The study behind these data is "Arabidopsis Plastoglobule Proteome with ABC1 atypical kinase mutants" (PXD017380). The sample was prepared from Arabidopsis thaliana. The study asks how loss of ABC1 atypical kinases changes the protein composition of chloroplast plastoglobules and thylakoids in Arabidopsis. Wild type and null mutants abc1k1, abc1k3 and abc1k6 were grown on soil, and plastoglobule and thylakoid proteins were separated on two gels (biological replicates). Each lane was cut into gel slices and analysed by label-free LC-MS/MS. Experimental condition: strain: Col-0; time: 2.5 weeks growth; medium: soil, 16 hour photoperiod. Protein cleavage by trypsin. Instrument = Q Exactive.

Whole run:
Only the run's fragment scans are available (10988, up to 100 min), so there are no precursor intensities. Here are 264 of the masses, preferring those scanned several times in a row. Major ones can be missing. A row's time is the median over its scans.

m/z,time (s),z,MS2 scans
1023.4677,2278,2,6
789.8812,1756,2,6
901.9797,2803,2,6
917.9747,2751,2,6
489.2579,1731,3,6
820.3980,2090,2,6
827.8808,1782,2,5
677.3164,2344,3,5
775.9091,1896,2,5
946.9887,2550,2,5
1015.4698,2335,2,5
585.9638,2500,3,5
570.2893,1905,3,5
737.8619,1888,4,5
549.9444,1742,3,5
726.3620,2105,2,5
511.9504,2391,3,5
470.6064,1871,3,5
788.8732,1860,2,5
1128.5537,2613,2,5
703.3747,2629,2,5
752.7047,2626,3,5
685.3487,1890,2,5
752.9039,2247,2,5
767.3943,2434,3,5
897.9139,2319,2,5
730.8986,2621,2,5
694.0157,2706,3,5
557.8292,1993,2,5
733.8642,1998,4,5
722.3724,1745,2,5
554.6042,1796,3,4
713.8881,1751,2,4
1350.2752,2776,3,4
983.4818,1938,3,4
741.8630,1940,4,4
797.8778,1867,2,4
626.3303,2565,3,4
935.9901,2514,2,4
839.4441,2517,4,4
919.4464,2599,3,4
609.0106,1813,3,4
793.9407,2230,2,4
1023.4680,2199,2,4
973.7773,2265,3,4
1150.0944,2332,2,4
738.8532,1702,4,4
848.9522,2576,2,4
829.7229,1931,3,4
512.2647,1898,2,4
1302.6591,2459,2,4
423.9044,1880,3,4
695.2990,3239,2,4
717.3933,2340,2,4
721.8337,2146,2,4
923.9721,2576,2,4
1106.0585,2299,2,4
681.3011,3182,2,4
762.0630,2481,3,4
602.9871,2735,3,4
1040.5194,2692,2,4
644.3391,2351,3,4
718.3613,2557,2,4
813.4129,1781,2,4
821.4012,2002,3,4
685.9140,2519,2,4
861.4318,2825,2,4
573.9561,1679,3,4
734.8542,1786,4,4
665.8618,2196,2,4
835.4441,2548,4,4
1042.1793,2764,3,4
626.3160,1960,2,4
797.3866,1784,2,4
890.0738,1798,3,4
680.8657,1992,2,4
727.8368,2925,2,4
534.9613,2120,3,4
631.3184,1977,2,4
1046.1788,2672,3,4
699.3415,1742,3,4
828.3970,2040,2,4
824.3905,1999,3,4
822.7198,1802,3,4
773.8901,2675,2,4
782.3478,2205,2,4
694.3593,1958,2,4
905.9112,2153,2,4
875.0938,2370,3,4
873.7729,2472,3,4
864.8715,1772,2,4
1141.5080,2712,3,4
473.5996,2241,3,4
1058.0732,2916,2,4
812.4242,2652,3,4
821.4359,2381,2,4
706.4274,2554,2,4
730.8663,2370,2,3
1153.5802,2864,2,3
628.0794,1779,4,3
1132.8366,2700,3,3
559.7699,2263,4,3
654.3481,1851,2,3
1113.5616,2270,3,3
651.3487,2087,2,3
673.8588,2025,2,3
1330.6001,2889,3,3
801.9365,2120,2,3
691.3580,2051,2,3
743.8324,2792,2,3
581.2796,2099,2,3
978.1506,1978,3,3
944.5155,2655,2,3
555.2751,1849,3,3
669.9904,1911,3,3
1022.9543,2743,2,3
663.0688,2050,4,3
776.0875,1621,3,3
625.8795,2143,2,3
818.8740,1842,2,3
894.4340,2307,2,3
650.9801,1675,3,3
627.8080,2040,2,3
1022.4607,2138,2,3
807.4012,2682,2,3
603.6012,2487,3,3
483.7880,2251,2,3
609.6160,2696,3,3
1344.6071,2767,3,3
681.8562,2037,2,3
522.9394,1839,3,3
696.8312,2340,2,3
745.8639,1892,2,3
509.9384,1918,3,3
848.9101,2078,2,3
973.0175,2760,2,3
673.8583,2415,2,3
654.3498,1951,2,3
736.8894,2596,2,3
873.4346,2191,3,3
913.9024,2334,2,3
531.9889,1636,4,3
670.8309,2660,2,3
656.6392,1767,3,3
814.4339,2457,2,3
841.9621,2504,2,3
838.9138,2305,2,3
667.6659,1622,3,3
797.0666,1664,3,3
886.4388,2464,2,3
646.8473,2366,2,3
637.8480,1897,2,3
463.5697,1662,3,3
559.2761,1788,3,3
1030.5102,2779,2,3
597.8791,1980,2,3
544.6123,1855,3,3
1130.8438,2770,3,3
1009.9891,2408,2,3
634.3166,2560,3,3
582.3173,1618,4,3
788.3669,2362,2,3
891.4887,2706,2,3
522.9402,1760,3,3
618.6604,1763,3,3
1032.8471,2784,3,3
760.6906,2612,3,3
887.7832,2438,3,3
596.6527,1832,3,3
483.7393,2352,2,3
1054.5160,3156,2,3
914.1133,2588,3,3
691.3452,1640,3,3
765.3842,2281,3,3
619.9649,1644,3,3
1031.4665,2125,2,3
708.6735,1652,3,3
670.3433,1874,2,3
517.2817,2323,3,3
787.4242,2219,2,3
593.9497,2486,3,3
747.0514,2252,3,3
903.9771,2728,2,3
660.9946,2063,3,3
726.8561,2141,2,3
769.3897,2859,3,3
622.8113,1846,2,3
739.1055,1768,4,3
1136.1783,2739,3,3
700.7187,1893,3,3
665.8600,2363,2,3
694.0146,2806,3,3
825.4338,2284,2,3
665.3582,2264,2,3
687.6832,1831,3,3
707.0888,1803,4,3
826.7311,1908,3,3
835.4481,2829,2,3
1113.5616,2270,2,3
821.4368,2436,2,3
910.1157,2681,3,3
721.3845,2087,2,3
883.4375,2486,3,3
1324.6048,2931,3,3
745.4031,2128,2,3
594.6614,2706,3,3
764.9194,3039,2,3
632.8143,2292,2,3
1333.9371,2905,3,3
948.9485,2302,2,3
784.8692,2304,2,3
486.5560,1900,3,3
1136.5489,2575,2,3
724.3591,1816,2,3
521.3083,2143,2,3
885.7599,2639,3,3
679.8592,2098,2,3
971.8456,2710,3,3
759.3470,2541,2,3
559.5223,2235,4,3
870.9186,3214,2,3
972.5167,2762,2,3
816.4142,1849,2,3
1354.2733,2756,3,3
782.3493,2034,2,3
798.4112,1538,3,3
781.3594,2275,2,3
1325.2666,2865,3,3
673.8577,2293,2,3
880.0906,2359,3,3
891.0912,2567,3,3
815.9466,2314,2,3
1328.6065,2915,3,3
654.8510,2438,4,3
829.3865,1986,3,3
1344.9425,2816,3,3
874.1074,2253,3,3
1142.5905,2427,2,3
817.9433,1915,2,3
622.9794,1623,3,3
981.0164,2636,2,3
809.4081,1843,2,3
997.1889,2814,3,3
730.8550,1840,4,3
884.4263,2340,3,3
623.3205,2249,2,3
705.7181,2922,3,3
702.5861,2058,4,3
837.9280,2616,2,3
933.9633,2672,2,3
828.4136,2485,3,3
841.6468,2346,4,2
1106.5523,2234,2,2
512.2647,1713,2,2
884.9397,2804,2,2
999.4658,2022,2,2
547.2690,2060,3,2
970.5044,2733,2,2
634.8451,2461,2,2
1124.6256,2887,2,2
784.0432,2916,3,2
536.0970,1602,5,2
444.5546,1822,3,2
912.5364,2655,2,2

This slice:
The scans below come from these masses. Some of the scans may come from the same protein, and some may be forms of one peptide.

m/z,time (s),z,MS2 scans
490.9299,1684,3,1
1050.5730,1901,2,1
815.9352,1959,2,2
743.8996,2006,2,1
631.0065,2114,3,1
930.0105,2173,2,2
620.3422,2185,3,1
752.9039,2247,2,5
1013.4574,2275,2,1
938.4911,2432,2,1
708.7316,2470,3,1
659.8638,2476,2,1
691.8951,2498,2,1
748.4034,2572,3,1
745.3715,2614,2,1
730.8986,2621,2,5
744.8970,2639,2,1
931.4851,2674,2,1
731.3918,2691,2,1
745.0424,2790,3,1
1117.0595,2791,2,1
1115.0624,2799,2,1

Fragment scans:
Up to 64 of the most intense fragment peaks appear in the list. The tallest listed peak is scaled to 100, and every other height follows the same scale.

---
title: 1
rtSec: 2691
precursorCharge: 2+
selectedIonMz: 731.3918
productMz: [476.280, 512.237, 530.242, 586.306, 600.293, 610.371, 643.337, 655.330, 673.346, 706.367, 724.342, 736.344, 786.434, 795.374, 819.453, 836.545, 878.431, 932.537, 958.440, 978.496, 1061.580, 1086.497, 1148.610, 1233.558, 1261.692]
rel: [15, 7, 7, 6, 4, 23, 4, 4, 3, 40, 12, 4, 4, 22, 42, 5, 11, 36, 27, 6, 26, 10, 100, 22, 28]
Candidates, best first:
- AEISELITQ[Deamidated]LESK: fairly confident, 95%
Protein: Probable plastid-lipid-associated protein 1, chloroplastic (PAP1, O81439)
Labelled peaks: y4 at 476.280, y6 at 706.367, y7 at 819.453, y8 at 932.537, y9 at 1061.580, y10 at 1148.610, y11 at 1261.692, b5 at 530.242, b6 at 643.337, b5-H2O at 512.237

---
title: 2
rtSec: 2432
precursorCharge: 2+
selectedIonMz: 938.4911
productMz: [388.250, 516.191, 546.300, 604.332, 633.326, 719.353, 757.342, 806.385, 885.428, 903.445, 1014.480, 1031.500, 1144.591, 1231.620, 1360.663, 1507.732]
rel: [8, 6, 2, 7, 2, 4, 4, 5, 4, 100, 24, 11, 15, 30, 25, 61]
Candidates, best first:
- VIGVFESLQPSDTDLGAK: confident, 99%
Protein: Oxygen-evolving enhancer protein 1-1, chloroplastic (PSBO1, P23321) (or a close relative)
Labelled peaks: y6 at 604.332, y7 at 719.353, y8 at 806.385, y9 at 903.445, y10 at 1031.500, y11 at 1144.591, y12 at 1231.620, y13 at 1360.663, y14 at 1507.732, y9-H2O at 885.428, y10-NH3 at 1014.480, internal-PSDTD at 516.191

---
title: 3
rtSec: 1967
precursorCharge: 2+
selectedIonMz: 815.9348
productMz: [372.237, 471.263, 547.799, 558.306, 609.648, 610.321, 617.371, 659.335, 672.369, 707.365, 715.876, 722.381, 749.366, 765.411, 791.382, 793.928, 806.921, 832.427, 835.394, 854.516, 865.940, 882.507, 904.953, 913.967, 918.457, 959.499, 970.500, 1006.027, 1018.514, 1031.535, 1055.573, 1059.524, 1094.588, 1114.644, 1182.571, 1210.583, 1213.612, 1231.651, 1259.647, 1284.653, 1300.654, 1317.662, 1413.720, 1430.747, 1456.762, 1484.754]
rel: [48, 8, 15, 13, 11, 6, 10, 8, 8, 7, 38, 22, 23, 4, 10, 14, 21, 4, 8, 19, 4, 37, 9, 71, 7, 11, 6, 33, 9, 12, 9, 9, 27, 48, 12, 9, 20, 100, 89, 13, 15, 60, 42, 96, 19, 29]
Candidates, best first: none found

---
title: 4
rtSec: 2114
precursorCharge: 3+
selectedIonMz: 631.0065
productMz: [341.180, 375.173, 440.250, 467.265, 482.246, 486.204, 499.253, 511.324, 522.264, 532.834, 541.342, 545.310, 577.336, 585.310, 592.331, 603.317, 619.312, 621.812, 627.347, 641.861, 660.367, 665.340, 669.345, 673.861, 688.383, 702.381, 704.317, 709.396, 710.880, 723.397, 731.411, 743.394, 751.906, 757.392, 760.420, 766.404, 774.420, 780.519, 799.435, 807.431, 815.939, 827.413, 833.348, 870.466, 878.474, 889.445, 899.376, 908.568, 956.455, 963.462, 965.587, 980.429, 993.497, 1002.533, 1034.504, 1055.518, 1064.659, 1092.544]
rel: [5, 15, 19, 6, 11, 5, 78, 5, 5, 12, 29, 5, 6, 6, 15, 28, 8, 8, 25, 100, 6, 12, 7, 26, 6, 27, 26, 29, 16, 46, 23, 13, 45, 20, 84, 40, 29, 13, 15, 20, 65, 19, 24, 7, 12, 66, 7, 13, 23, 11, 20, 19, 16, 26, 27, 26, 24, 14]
Candidates, best first:
- VPKDVKIQGVW[Dioxidation]YGQLE: tentative, 45%
- VPKDVKIQGVW[Dioxidation]YGQIE: tentative, 45%
The I/L forms fit the peaks equally well.
Protein: Oxygen-evolving enhancer protein 1-1, chloroplastic (PSBO1, P23321) (or a close relative)
Labelled peaks for the first candidate: b4 at 440.250, b7 at 780.519, b8 at 908.568, b9 at 965.587, b10 at 1064.659, b10++ at 532.834, b11++ at 641.861, b12++ at 723.397, b13++ at 751.906, b14++ at 815.939, b13-NH3++ at 743.394, b14-NH3++ at 807.431

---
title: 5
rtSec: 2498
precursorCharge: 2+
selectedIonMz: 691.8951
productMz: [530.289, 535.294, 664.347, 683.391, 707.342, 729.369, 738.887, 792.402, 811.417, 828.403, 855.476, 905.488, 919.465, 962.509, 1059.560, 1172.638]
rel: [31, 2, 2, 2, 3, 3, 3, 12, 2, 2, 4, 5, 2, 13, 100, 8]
Candidates, best first:
- LPIPGLGAENVFR: confident, 99%
Protein: Protein ABCI12, chloroplastic (ABCI12, Q944H2)
Labelled peaks: y4 at 535.294, y5 at 664.347, y7 at 792.402, y8 at 905.488, y9 at 962.509, y10 at 1059.560, y10++ at 530.289, y11 at 1172.638, precursor-NH3++ at 683.391

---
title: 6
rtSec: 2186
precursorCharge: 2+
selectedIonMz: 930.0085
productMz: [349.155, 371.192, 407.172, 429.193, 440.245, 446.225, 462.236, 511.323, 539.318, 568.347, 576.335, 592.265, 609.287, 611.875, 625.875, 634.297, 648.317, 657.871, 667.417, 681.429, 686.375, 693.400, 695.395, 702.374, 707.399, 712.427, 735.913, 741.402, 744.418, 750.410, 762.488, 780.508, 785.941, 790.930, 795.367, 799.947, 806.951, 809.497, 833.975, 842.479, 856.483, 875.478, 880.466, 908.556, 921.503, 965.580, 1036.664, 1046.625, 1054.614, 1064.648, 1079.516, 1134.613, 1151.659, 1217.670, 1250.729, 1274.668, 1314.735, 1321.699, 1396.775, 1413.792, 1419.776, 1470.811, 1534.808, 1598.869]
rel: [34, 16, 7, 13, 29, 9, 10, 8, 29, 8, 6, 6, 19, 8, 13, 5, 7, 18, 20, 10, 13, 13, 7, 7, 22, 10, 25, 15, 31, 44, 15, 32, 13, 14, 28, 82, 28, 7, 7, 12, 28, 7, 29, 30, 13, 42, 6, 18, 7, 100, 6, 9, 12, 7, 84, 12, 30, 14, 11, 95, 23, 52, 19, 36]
Candidates, best first:
- VPKDVKIQGVWYGQLE: tentative, 50%
- VPKDVKIQGVWYGQIE: tentative, 50%
The I/L forms fit the peaks equally well.
Protein: Oxygen-evolving enhancer protein 1-1, chloroplastic (PSBO1, P23321) (or a close relative)
Labelled peaks for the first candidate: y4 at 446.225, y5 at 609.287, y6 at 795.367, y9 at 1079.516, y12 at 1419.776, y13 at 1534.808, y15++ at 880.466, b4 at 440.245, b5 at 539.318, b6 at 667.417, b7 at 780.508, b8 at 908.556, b9 at 965.580, b10 at 1064.648, b11 at 1250.729, b11++ at 625.875, b12 at 1413.792, b12++ at 707.399, b13 at 1470.811, b13++ at 735.913, b14 at 1598.869, b14++ at 799.947, b15++ at 856.483, y3-H2O at 371.192, y4-NH3 at 429.193, y5-NH3 at 592.265, b7-H2O at 762.488, b10-H2O at 1046.625, b12-NH3 at 1396.775, b14-H2O++ at 790.930, a5 at 511.323, precursor-NH3++ at 921.503, internal-WYG at 407.172, internal-YGQL at 462.236, internal-PKDVK at 568.347, internal-PKDVKI at 681.429

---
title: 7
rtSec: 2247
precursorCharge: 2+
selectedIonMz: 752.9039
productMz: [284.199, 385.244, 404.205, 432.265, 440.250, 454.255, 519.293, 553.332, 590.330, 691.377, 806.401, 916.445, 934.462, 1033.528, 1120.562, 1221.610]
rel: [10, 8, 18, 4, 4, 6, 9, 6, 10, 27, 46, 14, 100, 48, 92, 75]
Candidates, best first:
- GLLTSVQDTASSVAR: confident, 99%
Protein: Probable plastid-lipid-associated protein 1, chloroplastic (PAP1, O81439) (or a close relative)
Labelled peaks: y4 at 432.265, y5 at 519.293, y6 at 590.330, y7 at 691.377, y8 at 806.401, y9 at 934.462, y10 at 1033.528, y11 at 1120.562, y12 at 1221.610, b3 at 284.199, b4 at 385.244, y9-H2O at 916.445, b6-H2O at 553.332

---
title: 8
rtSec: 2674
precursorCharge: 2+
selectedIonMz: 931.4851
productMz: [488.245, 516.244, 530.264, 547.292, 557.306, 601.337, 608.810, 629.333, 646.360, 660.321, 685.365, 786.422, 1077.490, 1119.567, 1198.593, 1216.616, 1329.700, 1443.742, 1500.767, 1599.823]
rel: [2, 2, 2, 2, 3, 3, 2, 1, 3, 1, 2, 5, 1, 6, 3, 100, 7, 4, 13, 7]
Candidates, best first:
- VYVGNLPWFTQPDGLR: confident, 99%
Protein: Pyruvate dehydrogenase E1 component subunit alpha (AT9943_LOCUS7, A0A7G2DRX4)
Labelled peaks: y5 at 557.306, y6 at 685.365, y9 at 1119.567, y10 at 1216.616, y10++ at 608.810, y11 at 1329.700, y12 at 1443.742, y13 at 1500.767, y14 at 1599.823, b6 at 646.360, b5-NH3 at 516.244, b6-NH3 at 629.333, internal-PWFTQ at 660.321

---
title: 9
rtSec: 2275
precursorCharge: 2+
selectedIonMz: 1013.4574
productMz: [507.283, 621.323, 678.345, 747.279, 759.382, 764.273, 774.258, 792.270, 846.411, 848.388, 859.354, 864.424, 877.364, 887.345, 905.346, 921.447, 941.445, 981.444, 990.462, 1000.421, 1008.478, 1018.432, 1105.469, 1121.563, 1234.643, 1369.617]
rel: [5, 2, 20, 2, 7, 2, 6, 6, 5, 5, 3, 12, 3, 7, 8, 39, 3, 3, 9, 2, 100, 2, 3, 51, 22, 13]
Candidates, best first:
- GSDDVGM[Oxidation]NLLASVAADEMSK: tentative, 60%
- something else: tentative, 40%
Protein: Uncharacterized protein (C24_LOCUS15019, A0A5S9XIU0), if the peptide is right
Labelled peaks: y10 at 1008.478, y11 at 1121.563, y12 at 1234.643, y18++ at 941.445, y10-H2O at 990.462, b9-H2O at 887.345

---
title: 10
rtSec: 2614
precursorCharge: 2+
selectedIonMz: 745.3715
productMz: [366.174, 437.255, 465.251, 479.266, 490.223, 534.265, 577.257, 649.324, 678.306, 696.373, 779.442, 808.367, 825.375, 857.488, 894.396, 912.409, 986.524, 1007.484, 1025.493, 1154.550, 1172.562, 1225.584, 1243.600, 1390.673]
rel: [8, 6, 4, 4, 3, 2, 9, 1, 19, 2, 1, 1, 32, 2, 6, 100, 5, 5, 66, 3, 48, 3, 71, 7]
Candidates, best first:
- VFAFLSFTSGEER: confident, 99%
Protein: Pyruvate dehydrogenase E1 component subunit alpha (AT9943_LOCUS7, A0A7G2DRX4)
Labelled peaks: y4 at 490.223, y5 at 577.257, y6 at 678.306, y7 at 825.375, y8 at 912.409, y9 at 1025.493, y10 at 1172.562, y11 at 1243.600, y12 at 1390.673, b4 at 465.251, y8-H2O at 894.396, y9-H2O at 1007.484, y10-H2O at 1154.550, y11-H2O at 1225.584, a4 at 437.255, internal-FAFL at 479.266

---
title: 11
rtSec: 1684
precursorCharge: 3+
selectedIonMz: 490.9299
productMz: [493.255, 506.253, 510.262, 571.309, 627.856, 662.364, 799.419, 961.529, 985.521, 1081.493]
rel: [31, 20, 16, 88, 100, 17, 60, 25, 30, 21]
Candidates, best first:
- SEIGVSVHRPDFK: confident, 99%
Protein: Probable plastid-lipid-associated protein 1, chloroplastic (PAP1, O81439)
Labelled peaks: y4 at 506.253, y5 at 662.364, y6 at 799.419, y8 at 985.521, y8++ at 493.255, y10++ at 571.309, y11++ at 627.856

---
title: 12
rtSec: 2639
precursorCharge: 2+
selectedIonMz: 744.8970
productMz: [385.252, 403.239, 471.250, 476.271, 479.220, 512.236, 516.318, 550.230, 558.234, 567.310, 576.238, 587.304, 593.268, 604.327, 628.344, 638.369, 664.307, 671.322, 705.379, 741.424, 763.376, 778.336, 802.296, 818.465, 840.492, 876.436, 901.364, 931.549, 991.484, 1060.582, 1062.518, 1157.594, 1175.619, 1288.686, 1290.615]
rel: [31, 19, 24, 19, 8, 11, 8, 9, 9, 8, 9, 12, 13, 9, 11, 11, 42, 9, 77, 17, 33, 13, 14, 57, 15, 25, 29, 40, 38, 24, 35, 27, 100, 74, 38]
Relative to scan 1, this peptide measures about 27.01 Da heavier. Recurring here: scan 1's y4. Shifted by that mass: that scan's y10 to 1175.619, y11 to 1288.686.
Candidates, best first:
- AEIS[Formyl]ELITQLESK: fairly confident, 90%
Protein: Probable plastid-lipid-associated protein 1, chloroplastic (PAP1, O81439)
Labelled peaks: y4 at 476.271, y5 at 604.327, y6 at 705.379, y7 at 818.465, y8 at 931.549, y9 at 1060.582, y10 at 1175.619, y11 at 1288.686, b5 at 558.234, b6 at 671.322, y5-NH3 at 587.304, y10-H2O at 1157.594

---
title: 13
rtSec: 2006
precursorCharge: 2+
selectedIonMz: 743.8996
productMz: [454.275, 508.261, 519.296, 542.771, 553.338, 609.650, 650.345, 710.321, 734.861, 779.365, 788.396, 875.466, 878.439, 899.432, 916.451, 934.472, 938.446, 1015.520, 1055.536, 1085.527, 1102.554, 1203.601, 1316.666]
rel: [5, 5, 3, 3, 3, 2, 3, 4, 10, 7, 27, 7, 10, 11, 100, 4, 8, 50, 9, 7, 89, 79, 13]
Against scan 7, the neutral mass is about 18.01 Da lighter. Recurring here: that scan's y5. Moved by the same mass: scan 7's y8 to 788.396, y9 to 916.451, y10 to 1015.520, y11 to 1102.554, y12 to 1203.601.
Candidates, best first:
- GLLTSVQD[Dehydrated]TASSVAR: leaning, 70%
- GLLTSVQDT[Dehydrated]ASSVAR: doubtful, 10%
- something else: doubtful, 20%
The site of the modification is ambiguous.
Protein: Probable plastid-lipid-associated protein 1, chloroplastic (PAP1, O81439) (or a close relative)
Labelled peaks for the first candidate: y5 at 519.296, y8 at 788.396, y9 at 916.451, y10 at 1015.520, y10++ at 508.261, y11 at 1102.554, y12 at 1203.601, y13 at 1316.666, b11 at 1055.536, y9-NH3 at 899.432, y11-NH3 at 1085.527, y11-H2O++ at 542.771, b5-H2O at 454.275, b6-H2O at 553.338

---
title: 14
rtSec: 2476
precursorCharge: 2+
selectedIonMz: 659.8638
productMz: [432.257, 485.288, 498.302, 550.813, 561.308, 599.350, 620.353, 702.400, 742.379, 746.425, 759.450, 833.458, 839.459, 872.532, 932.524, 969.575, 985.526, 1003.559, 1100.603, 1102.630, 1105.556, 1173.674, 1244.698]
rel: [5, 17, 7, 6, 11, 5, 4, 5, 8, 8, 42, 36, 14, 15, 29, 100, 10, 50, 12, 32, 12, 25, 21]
Candidates, best first:
- AFMPIVVEAVSR: confident, 99%
Protein: Cytochrome c oxidase subunit 2 (COX2, P93285)
Labelled peaks: y4 at 432.257, y5 at 561.308, y7 at 759.450, y8 at 872.532, y9 at 969.575, y9++ at 485.288, y10 at 1100.603, y10++ at 550.813

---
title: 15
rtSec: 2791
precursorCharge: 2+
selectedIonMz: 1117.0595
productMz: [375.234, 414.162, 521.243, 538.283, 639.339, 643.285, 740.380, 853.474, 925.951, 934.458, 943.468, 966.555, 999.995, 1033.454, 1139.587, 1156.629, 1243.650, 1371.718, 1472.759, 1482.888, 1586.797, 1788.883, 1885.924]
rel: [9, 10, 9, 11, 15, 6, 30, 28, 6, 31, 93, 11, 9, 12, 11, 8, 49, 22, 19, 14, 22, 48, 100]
Candidates, best first:
- FSLPSDNTQSW[Trp->Kynurenin]LLTTYLDK: fairly confident, 90%
Protein: Probable plastid-lipid-associated protein 1, chloroplastic (PAP1, O81439)
Labelled peaks: y4 at 538.283, y5 at 639.339, y6 at 740.380, y7 at 853.474, y8 at 966.555, y9 at 1156.629, y10 at 1243.650, y11 at 1371.718, y12 at 1472.759, y13 at 1586.797, y15 at 1788.883, y16 at 1885.924, y16++ at 943.468, y17++ at 999.995, y9-NH3 at 1139.587, y16-H2O++ at 934.458, internal-PSDN at 414.162

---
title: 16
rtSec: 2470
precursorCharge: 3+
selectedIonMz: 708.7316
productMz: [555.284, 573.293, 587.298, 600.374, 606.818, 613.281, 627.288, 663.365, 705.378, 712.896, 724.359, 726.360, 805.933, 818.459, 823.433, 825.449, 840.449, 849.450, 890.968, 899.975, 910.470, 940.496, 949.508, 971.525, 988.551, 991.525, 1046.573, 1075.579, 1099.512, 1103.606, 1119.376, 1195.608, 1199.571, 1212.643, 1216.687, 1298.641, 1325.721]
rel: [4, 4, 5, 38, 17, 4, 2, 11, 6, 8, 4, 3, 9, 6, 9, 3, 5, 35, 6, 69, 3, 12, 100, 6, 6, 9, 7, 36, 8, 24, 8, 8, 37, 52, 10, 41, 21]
Candidates, best first:
- IIVTSADVLHSW[Dioxidation]AVPSLGVK: fairly confident, 85%
- something else: doubtful, 15%
Protein: Cytochrome c oxidase subunit 2 (COX2, P93285)
Labelled peaks: y6 at 600.374, y9 at 988.551, y10 at 1075.579, y11 at 1212.643, y11++ at 606.818, y12 at 1325.721, y12++ at 663.365, y13++ at 712.896, y15++ at 805.933, y16++ at 849.450, y17++ at 899.975, y18++ at 949.508, y9-NH3 at 971.525, y11-NH3 at 1195.608, y16-H2O++ at 840.449, y17-H2O++ at 890.968, y18-H2O++ at 940.496

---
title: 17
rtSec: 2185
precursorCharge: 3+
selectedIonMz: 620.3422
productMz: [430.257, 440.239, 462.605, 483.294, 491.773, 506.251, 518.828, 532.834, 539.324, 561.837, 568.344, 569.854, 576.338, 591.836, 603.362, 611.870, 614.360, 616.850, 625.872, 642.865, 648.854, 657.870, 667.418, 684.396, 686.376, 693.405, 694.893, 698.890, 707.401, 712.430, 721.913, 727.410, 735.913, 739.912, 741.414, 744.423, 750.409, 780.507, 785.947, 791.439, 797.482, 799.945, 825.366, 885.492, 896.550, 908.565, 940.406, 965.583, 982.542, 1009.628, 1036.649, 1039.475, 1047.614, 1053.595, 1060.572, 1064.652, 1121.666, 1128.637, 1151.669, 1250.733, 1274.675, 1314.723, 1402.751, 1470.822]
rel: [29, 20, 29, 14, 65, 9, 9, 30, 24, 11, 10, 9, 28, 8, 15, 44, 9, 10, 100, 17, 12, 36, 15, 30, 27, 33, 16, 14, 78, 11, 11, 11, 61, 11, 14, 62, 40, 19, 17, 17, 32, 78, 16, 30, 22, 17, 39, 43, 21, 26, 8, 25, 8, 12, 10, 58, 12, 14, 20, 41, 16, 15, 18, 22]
Candidates, best first:
- VPKDVKIQGVWYGQLE: tentative, 50%
- VPKDVKIQGVWYGQIE: tentative, 50%
The I/L forms fit the peaks equally well.
Protein: Oxygen-evolving enhancer protein 1-1, chloroplastic (PSBO1, P23321) (or a close relative)
Labelled peaks for the first candidate: b5 at 539.324, b6 at 667.418, b7 at 780.507, b8 at 908.565, b9 at 965.583, b9++ at 483.294, b10 at 1064.652, b10++ at 532.834, b11 at 1250.733, b11++ at 625.872, b12++ at 707.401, b13 at 1470.822, b13++ at 735.913, b14++ at 799.945, y12-NH3 at 1402.751, b10-NH3 at 1047.614, b12-NH3++ at 698.890, b13-NH3++ at 727.410, b14-NH3++ at 791.439

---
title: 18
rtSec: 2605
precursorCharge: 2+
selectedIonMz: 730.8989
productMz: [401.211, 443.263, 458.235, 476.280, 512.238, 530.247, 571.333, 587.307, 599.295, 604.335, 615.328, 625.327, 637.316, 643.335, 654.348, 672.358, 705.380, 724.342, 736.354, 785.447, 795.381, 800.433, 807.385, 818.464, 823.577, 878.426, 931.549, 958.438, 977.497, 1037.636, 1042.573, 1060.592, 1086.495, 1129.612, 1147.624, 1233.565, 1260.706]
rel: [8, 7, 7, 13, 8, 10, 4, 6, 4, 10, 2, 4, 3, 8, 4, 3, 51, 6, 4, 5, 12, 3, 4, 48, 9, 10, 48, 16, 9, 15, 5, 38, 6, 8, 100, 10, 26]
Compared with scan 1, the neutral mass is about 0.99 Da lighter. The peaks in common include that scan's b5 and b6. Shifted by that mass: scan 1's y6 to 705.380, y7 to 818.464, y8 to 931.549, y9 to 1060.592, y10 to 1147.624.
Candidates, best first:
- AEISELITQLESK: confident, 99%
Protein: Probable plastid-lipid-associated protein 1, chloroplastic (PAP1, O81439)
Labelled peaks: y5 at 604.335, y6 at 705.380, y7 at 818.464, y8 at 931.549, y9 at 1060.592, y10 at 1147.624, y11 at 1260.706, b5 at 530.247, b6 at 643.335, y5-NH3 at 587.307, y9-H2O at 1042.573, y10-H2O at 1129.612, b5-H2O at 512.238, b6-H2O at 625.327

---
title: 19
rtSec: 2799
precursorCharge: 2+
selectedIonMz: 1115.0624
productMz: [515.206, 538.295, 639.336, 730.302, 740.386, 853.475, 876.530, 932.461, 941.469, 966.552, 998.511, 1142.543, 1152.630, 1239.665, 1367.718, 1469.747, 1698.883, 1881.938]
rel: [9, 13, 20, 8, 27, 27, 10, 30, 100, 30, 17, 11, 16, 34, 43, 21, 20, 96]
Compared with scan 15, this peptide measures about 3.99 Da lighter. The peaks in common include scan 15's y4, y5, y6, y7 and y8. Shifted by that mass, divided by the ion's charge: that scan's y9 to 1152.630, y10 to 1239.665, y11 to 1367.718, y16 to 1881.938, y16++ to 941.469.
Candidates, best first:
- FSLPSDNTQSWLLTTYLDK: confident, 99%
Protein: Probable plastid-lipid-associated protein 1, chloroplastic (PAP1, O81439)
Labelled peaks: y4 at 538.295, y5 at 639.336, y6 at 740.386, y7 at 853.475, y8 at 966.552, y9 at 1152.630, y10 at 1239.665, y11 at 1367.718, y16 at 1881.938, y16++ at 941.469, y16-H2O++ at 932.461

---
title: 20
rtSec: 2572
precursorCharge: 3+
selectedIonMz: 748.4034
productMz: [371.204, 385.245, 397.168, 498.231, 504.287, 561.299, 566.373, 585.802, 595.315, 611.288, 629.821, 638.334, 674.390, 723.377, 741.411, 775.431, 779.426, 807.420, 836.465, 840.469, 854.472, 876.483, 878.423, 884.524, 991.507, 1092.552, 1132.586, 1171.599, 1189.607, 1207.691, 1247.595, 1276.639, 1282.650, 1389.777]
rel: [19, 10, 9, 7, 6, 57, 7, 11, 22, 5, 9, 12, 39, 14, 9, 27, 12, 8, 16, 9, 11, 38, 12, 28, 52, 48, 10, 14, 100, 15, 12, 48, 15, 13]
Candidates, best first:
- LNGINAASLLSPTDTTLGSIER: fairly confident, 90%
Protein: A_TM021B04.11 protein (A_TM021B04.11, O04645)
Labelled peaks: y5 at 561.299, y6 at 674.390, y7 at 775.431, y8 at 876.483, y9 at 991.507, y10 at 1092.552, y11 at 1189.607, y11++ at 595.315, y12 at 1276.639, b9 at 854.472, y11-H2O at 1171.599, y12-H2O++ at 629.821, b8-H2O at 723.377, b9-H2O at 836.465, internal-ASLL at 385.245

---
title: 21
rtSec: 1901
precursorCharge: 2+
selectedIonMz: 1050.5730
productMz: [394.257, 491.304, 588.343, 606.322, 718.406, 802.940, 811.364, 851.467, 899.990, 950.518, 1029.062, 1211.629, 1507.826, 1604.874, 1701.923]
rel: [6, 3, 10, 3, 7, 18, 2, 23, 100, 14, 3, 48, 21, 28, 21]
Candidates, best first:
- TVTPPPPAKPPSPDITITDR: fairly confident, 90%
Protein: Peptidyl-prolyl cis-trans isomerase CYP28, chloroplastic (CYP28, O65220)
Labelled peaks: y6 at 718.406, y11 at 1211.629, y11++ at 606.322, y14 at 1507.826, y15 at 1604.874, y15++ at 802.940, y16 at 1701.923, y16++ at 851.467, y17++ at 899.990, y18++ at 950.518, internal-PPPAK at 491.304

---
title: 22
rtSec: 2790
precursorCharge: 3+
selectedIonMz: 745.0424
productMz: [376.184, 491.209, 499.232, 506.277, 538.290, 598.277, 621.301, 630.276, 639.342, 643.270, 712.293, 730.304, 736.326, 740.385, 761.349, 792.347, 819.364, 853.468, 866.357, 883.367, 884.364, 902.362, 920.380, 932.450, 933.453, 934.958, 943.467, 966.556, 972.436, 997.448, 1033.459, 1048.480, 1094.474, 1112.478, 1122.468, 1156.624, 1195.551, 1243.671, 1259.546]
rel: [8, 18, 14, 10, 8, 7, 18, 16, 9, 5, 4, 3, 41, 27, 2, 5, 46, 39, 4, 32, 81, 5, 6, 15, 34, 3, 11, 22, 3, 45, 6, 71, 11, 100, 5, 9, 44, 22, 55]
The same neutral mass as scan 15, at another charge and at about the same time. Recurring here: scan 15's y4, y5, y6, y7, y8, y9, y10 and y16++.
Candidates, best first:
- FSLPSDNTQSW[Trp->Kynurenin]LLTTYLDK: fairly confident, 90%
Protein: Probable plastid-lipid-associated protein 1, chloroplastic (PAP1, O81439)
Labelled peaks: y4 at 538.290, y5 at 639.342, y6 at 740.385, y7 at 853.468, y8 at 966.556, y9 at 1156.624, y10 at 1243.671, y16++ at 943.467, b7 at 761.349, y16-NH3++ at 934.958, b9-H2O at 972.436

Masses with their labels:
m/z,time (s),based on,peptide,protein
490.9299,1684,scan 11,SEIGVSVHRPDFK,PAP1
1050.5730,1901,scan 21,TVTPPPPAKPPSPDITITDR,CYP28
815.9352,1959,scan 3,unlabelled,-
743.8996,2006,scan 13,GLLTSVQD[Dehydrated]TASSVAR (site uncertain),PAP1 (or a close relative)
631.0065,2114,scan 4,VPKDVKIQGVW[Dioxidation]YGQLE (I or L uncertain),PSBO1 (or a close relative)
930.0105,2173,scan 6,VPKDVKIQGVWYGQLE (I or L uncertain),PSBO1 (or a close relative)
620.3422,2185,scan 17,VPKDVKIQGVWYGQLE (I or L uncertain),PSBO1 (or a close relative)
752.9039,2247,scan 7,GLLTSVQDTASSVAR,PAP1 (or a close relative)
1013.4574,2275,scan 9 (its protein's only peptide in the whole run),GSDDVGM[Oxidation]NLLASVAADEMSK (uncertain),"Uncharacterized protein (A0A5S9XIU0), if the peptide is right (rests on one peptide)"
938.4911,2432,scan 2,VIGVFESLQPSDTDLGAK,PSBO1 (or a close relative)
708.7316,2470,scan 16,IIVTSADVLHSW[Dioxidation]AVPSLGVK,COX2
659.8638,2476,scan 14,AFMPIVVEAVSR,COX2
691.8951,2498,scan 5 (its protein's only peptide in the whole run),LPIPGLGAENVFR,ABCI12 (rests on one peptide)
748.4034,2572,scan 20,LNGINAASLLSPTDTTLGSIER,A_TM021B04.11 protein (O04645)
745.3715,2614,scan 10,VFAFLSFTSGEER,Pyruvate dehydrogenase E1 component subunit alpha (A0A7G2DRX4)
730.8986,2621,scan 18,AEISELITQLESK,PAP1
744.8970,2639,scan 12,AEIS[Formyl]ELITQLESK,PAP1
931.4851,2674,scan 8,VYVGNLPWFTQPDGLR,Pyruvate dehydrogenase E1 component subunit alpha (A0A7G2DRX4)
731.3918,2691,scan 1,AEISELITQ[Deamidated]LESK,PAP1
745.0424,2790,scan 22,FSLPSDNTQSW[Trp->Kynurenin]LLTTYLDK,PAP1
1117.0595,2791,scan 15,FSLPSDNTQSW[Trp->Kynurenin]LLTTYLDK,PAP1
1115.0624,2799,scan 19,FSLPSDNTQSWLLTTYLDK,PAP1

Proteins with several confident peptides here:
- Scans 1, 7, 11, 12, 13, 15, 18, 19 and 22: 4 peptides of Probable plastid-lipid-associated protein 1, chloroplastic (PAP1, O81439). These scans cover residues 41-53, 117-129, 251-265 and 275-293 of its 318 residues. 1 of the peptides could also come from a close relative.
- Scans 2, 4, 6 and 17: 2 peptides of Oxygen-evolving enhancer protein 1-1, chloroplastic (PSBO1, P23321). These scans cover residues 299-332 of its 332 residues. Each could also come from a close relative.
- Scans 8 and 10: 2 peptides of Pyruvate dehydrogenase E1 component subunit alpha (AT9943_LOCUS7, A0A7G2DRX4). These scans cover residues 756-771 and 796-808 of its 835 residues.
- Scans 14 and 16: 2 peptides of Cytochrome c oxidase subunit 2 (COX2, P93285). These scans cover residues 178-197 and 231-242 of its 260 residues.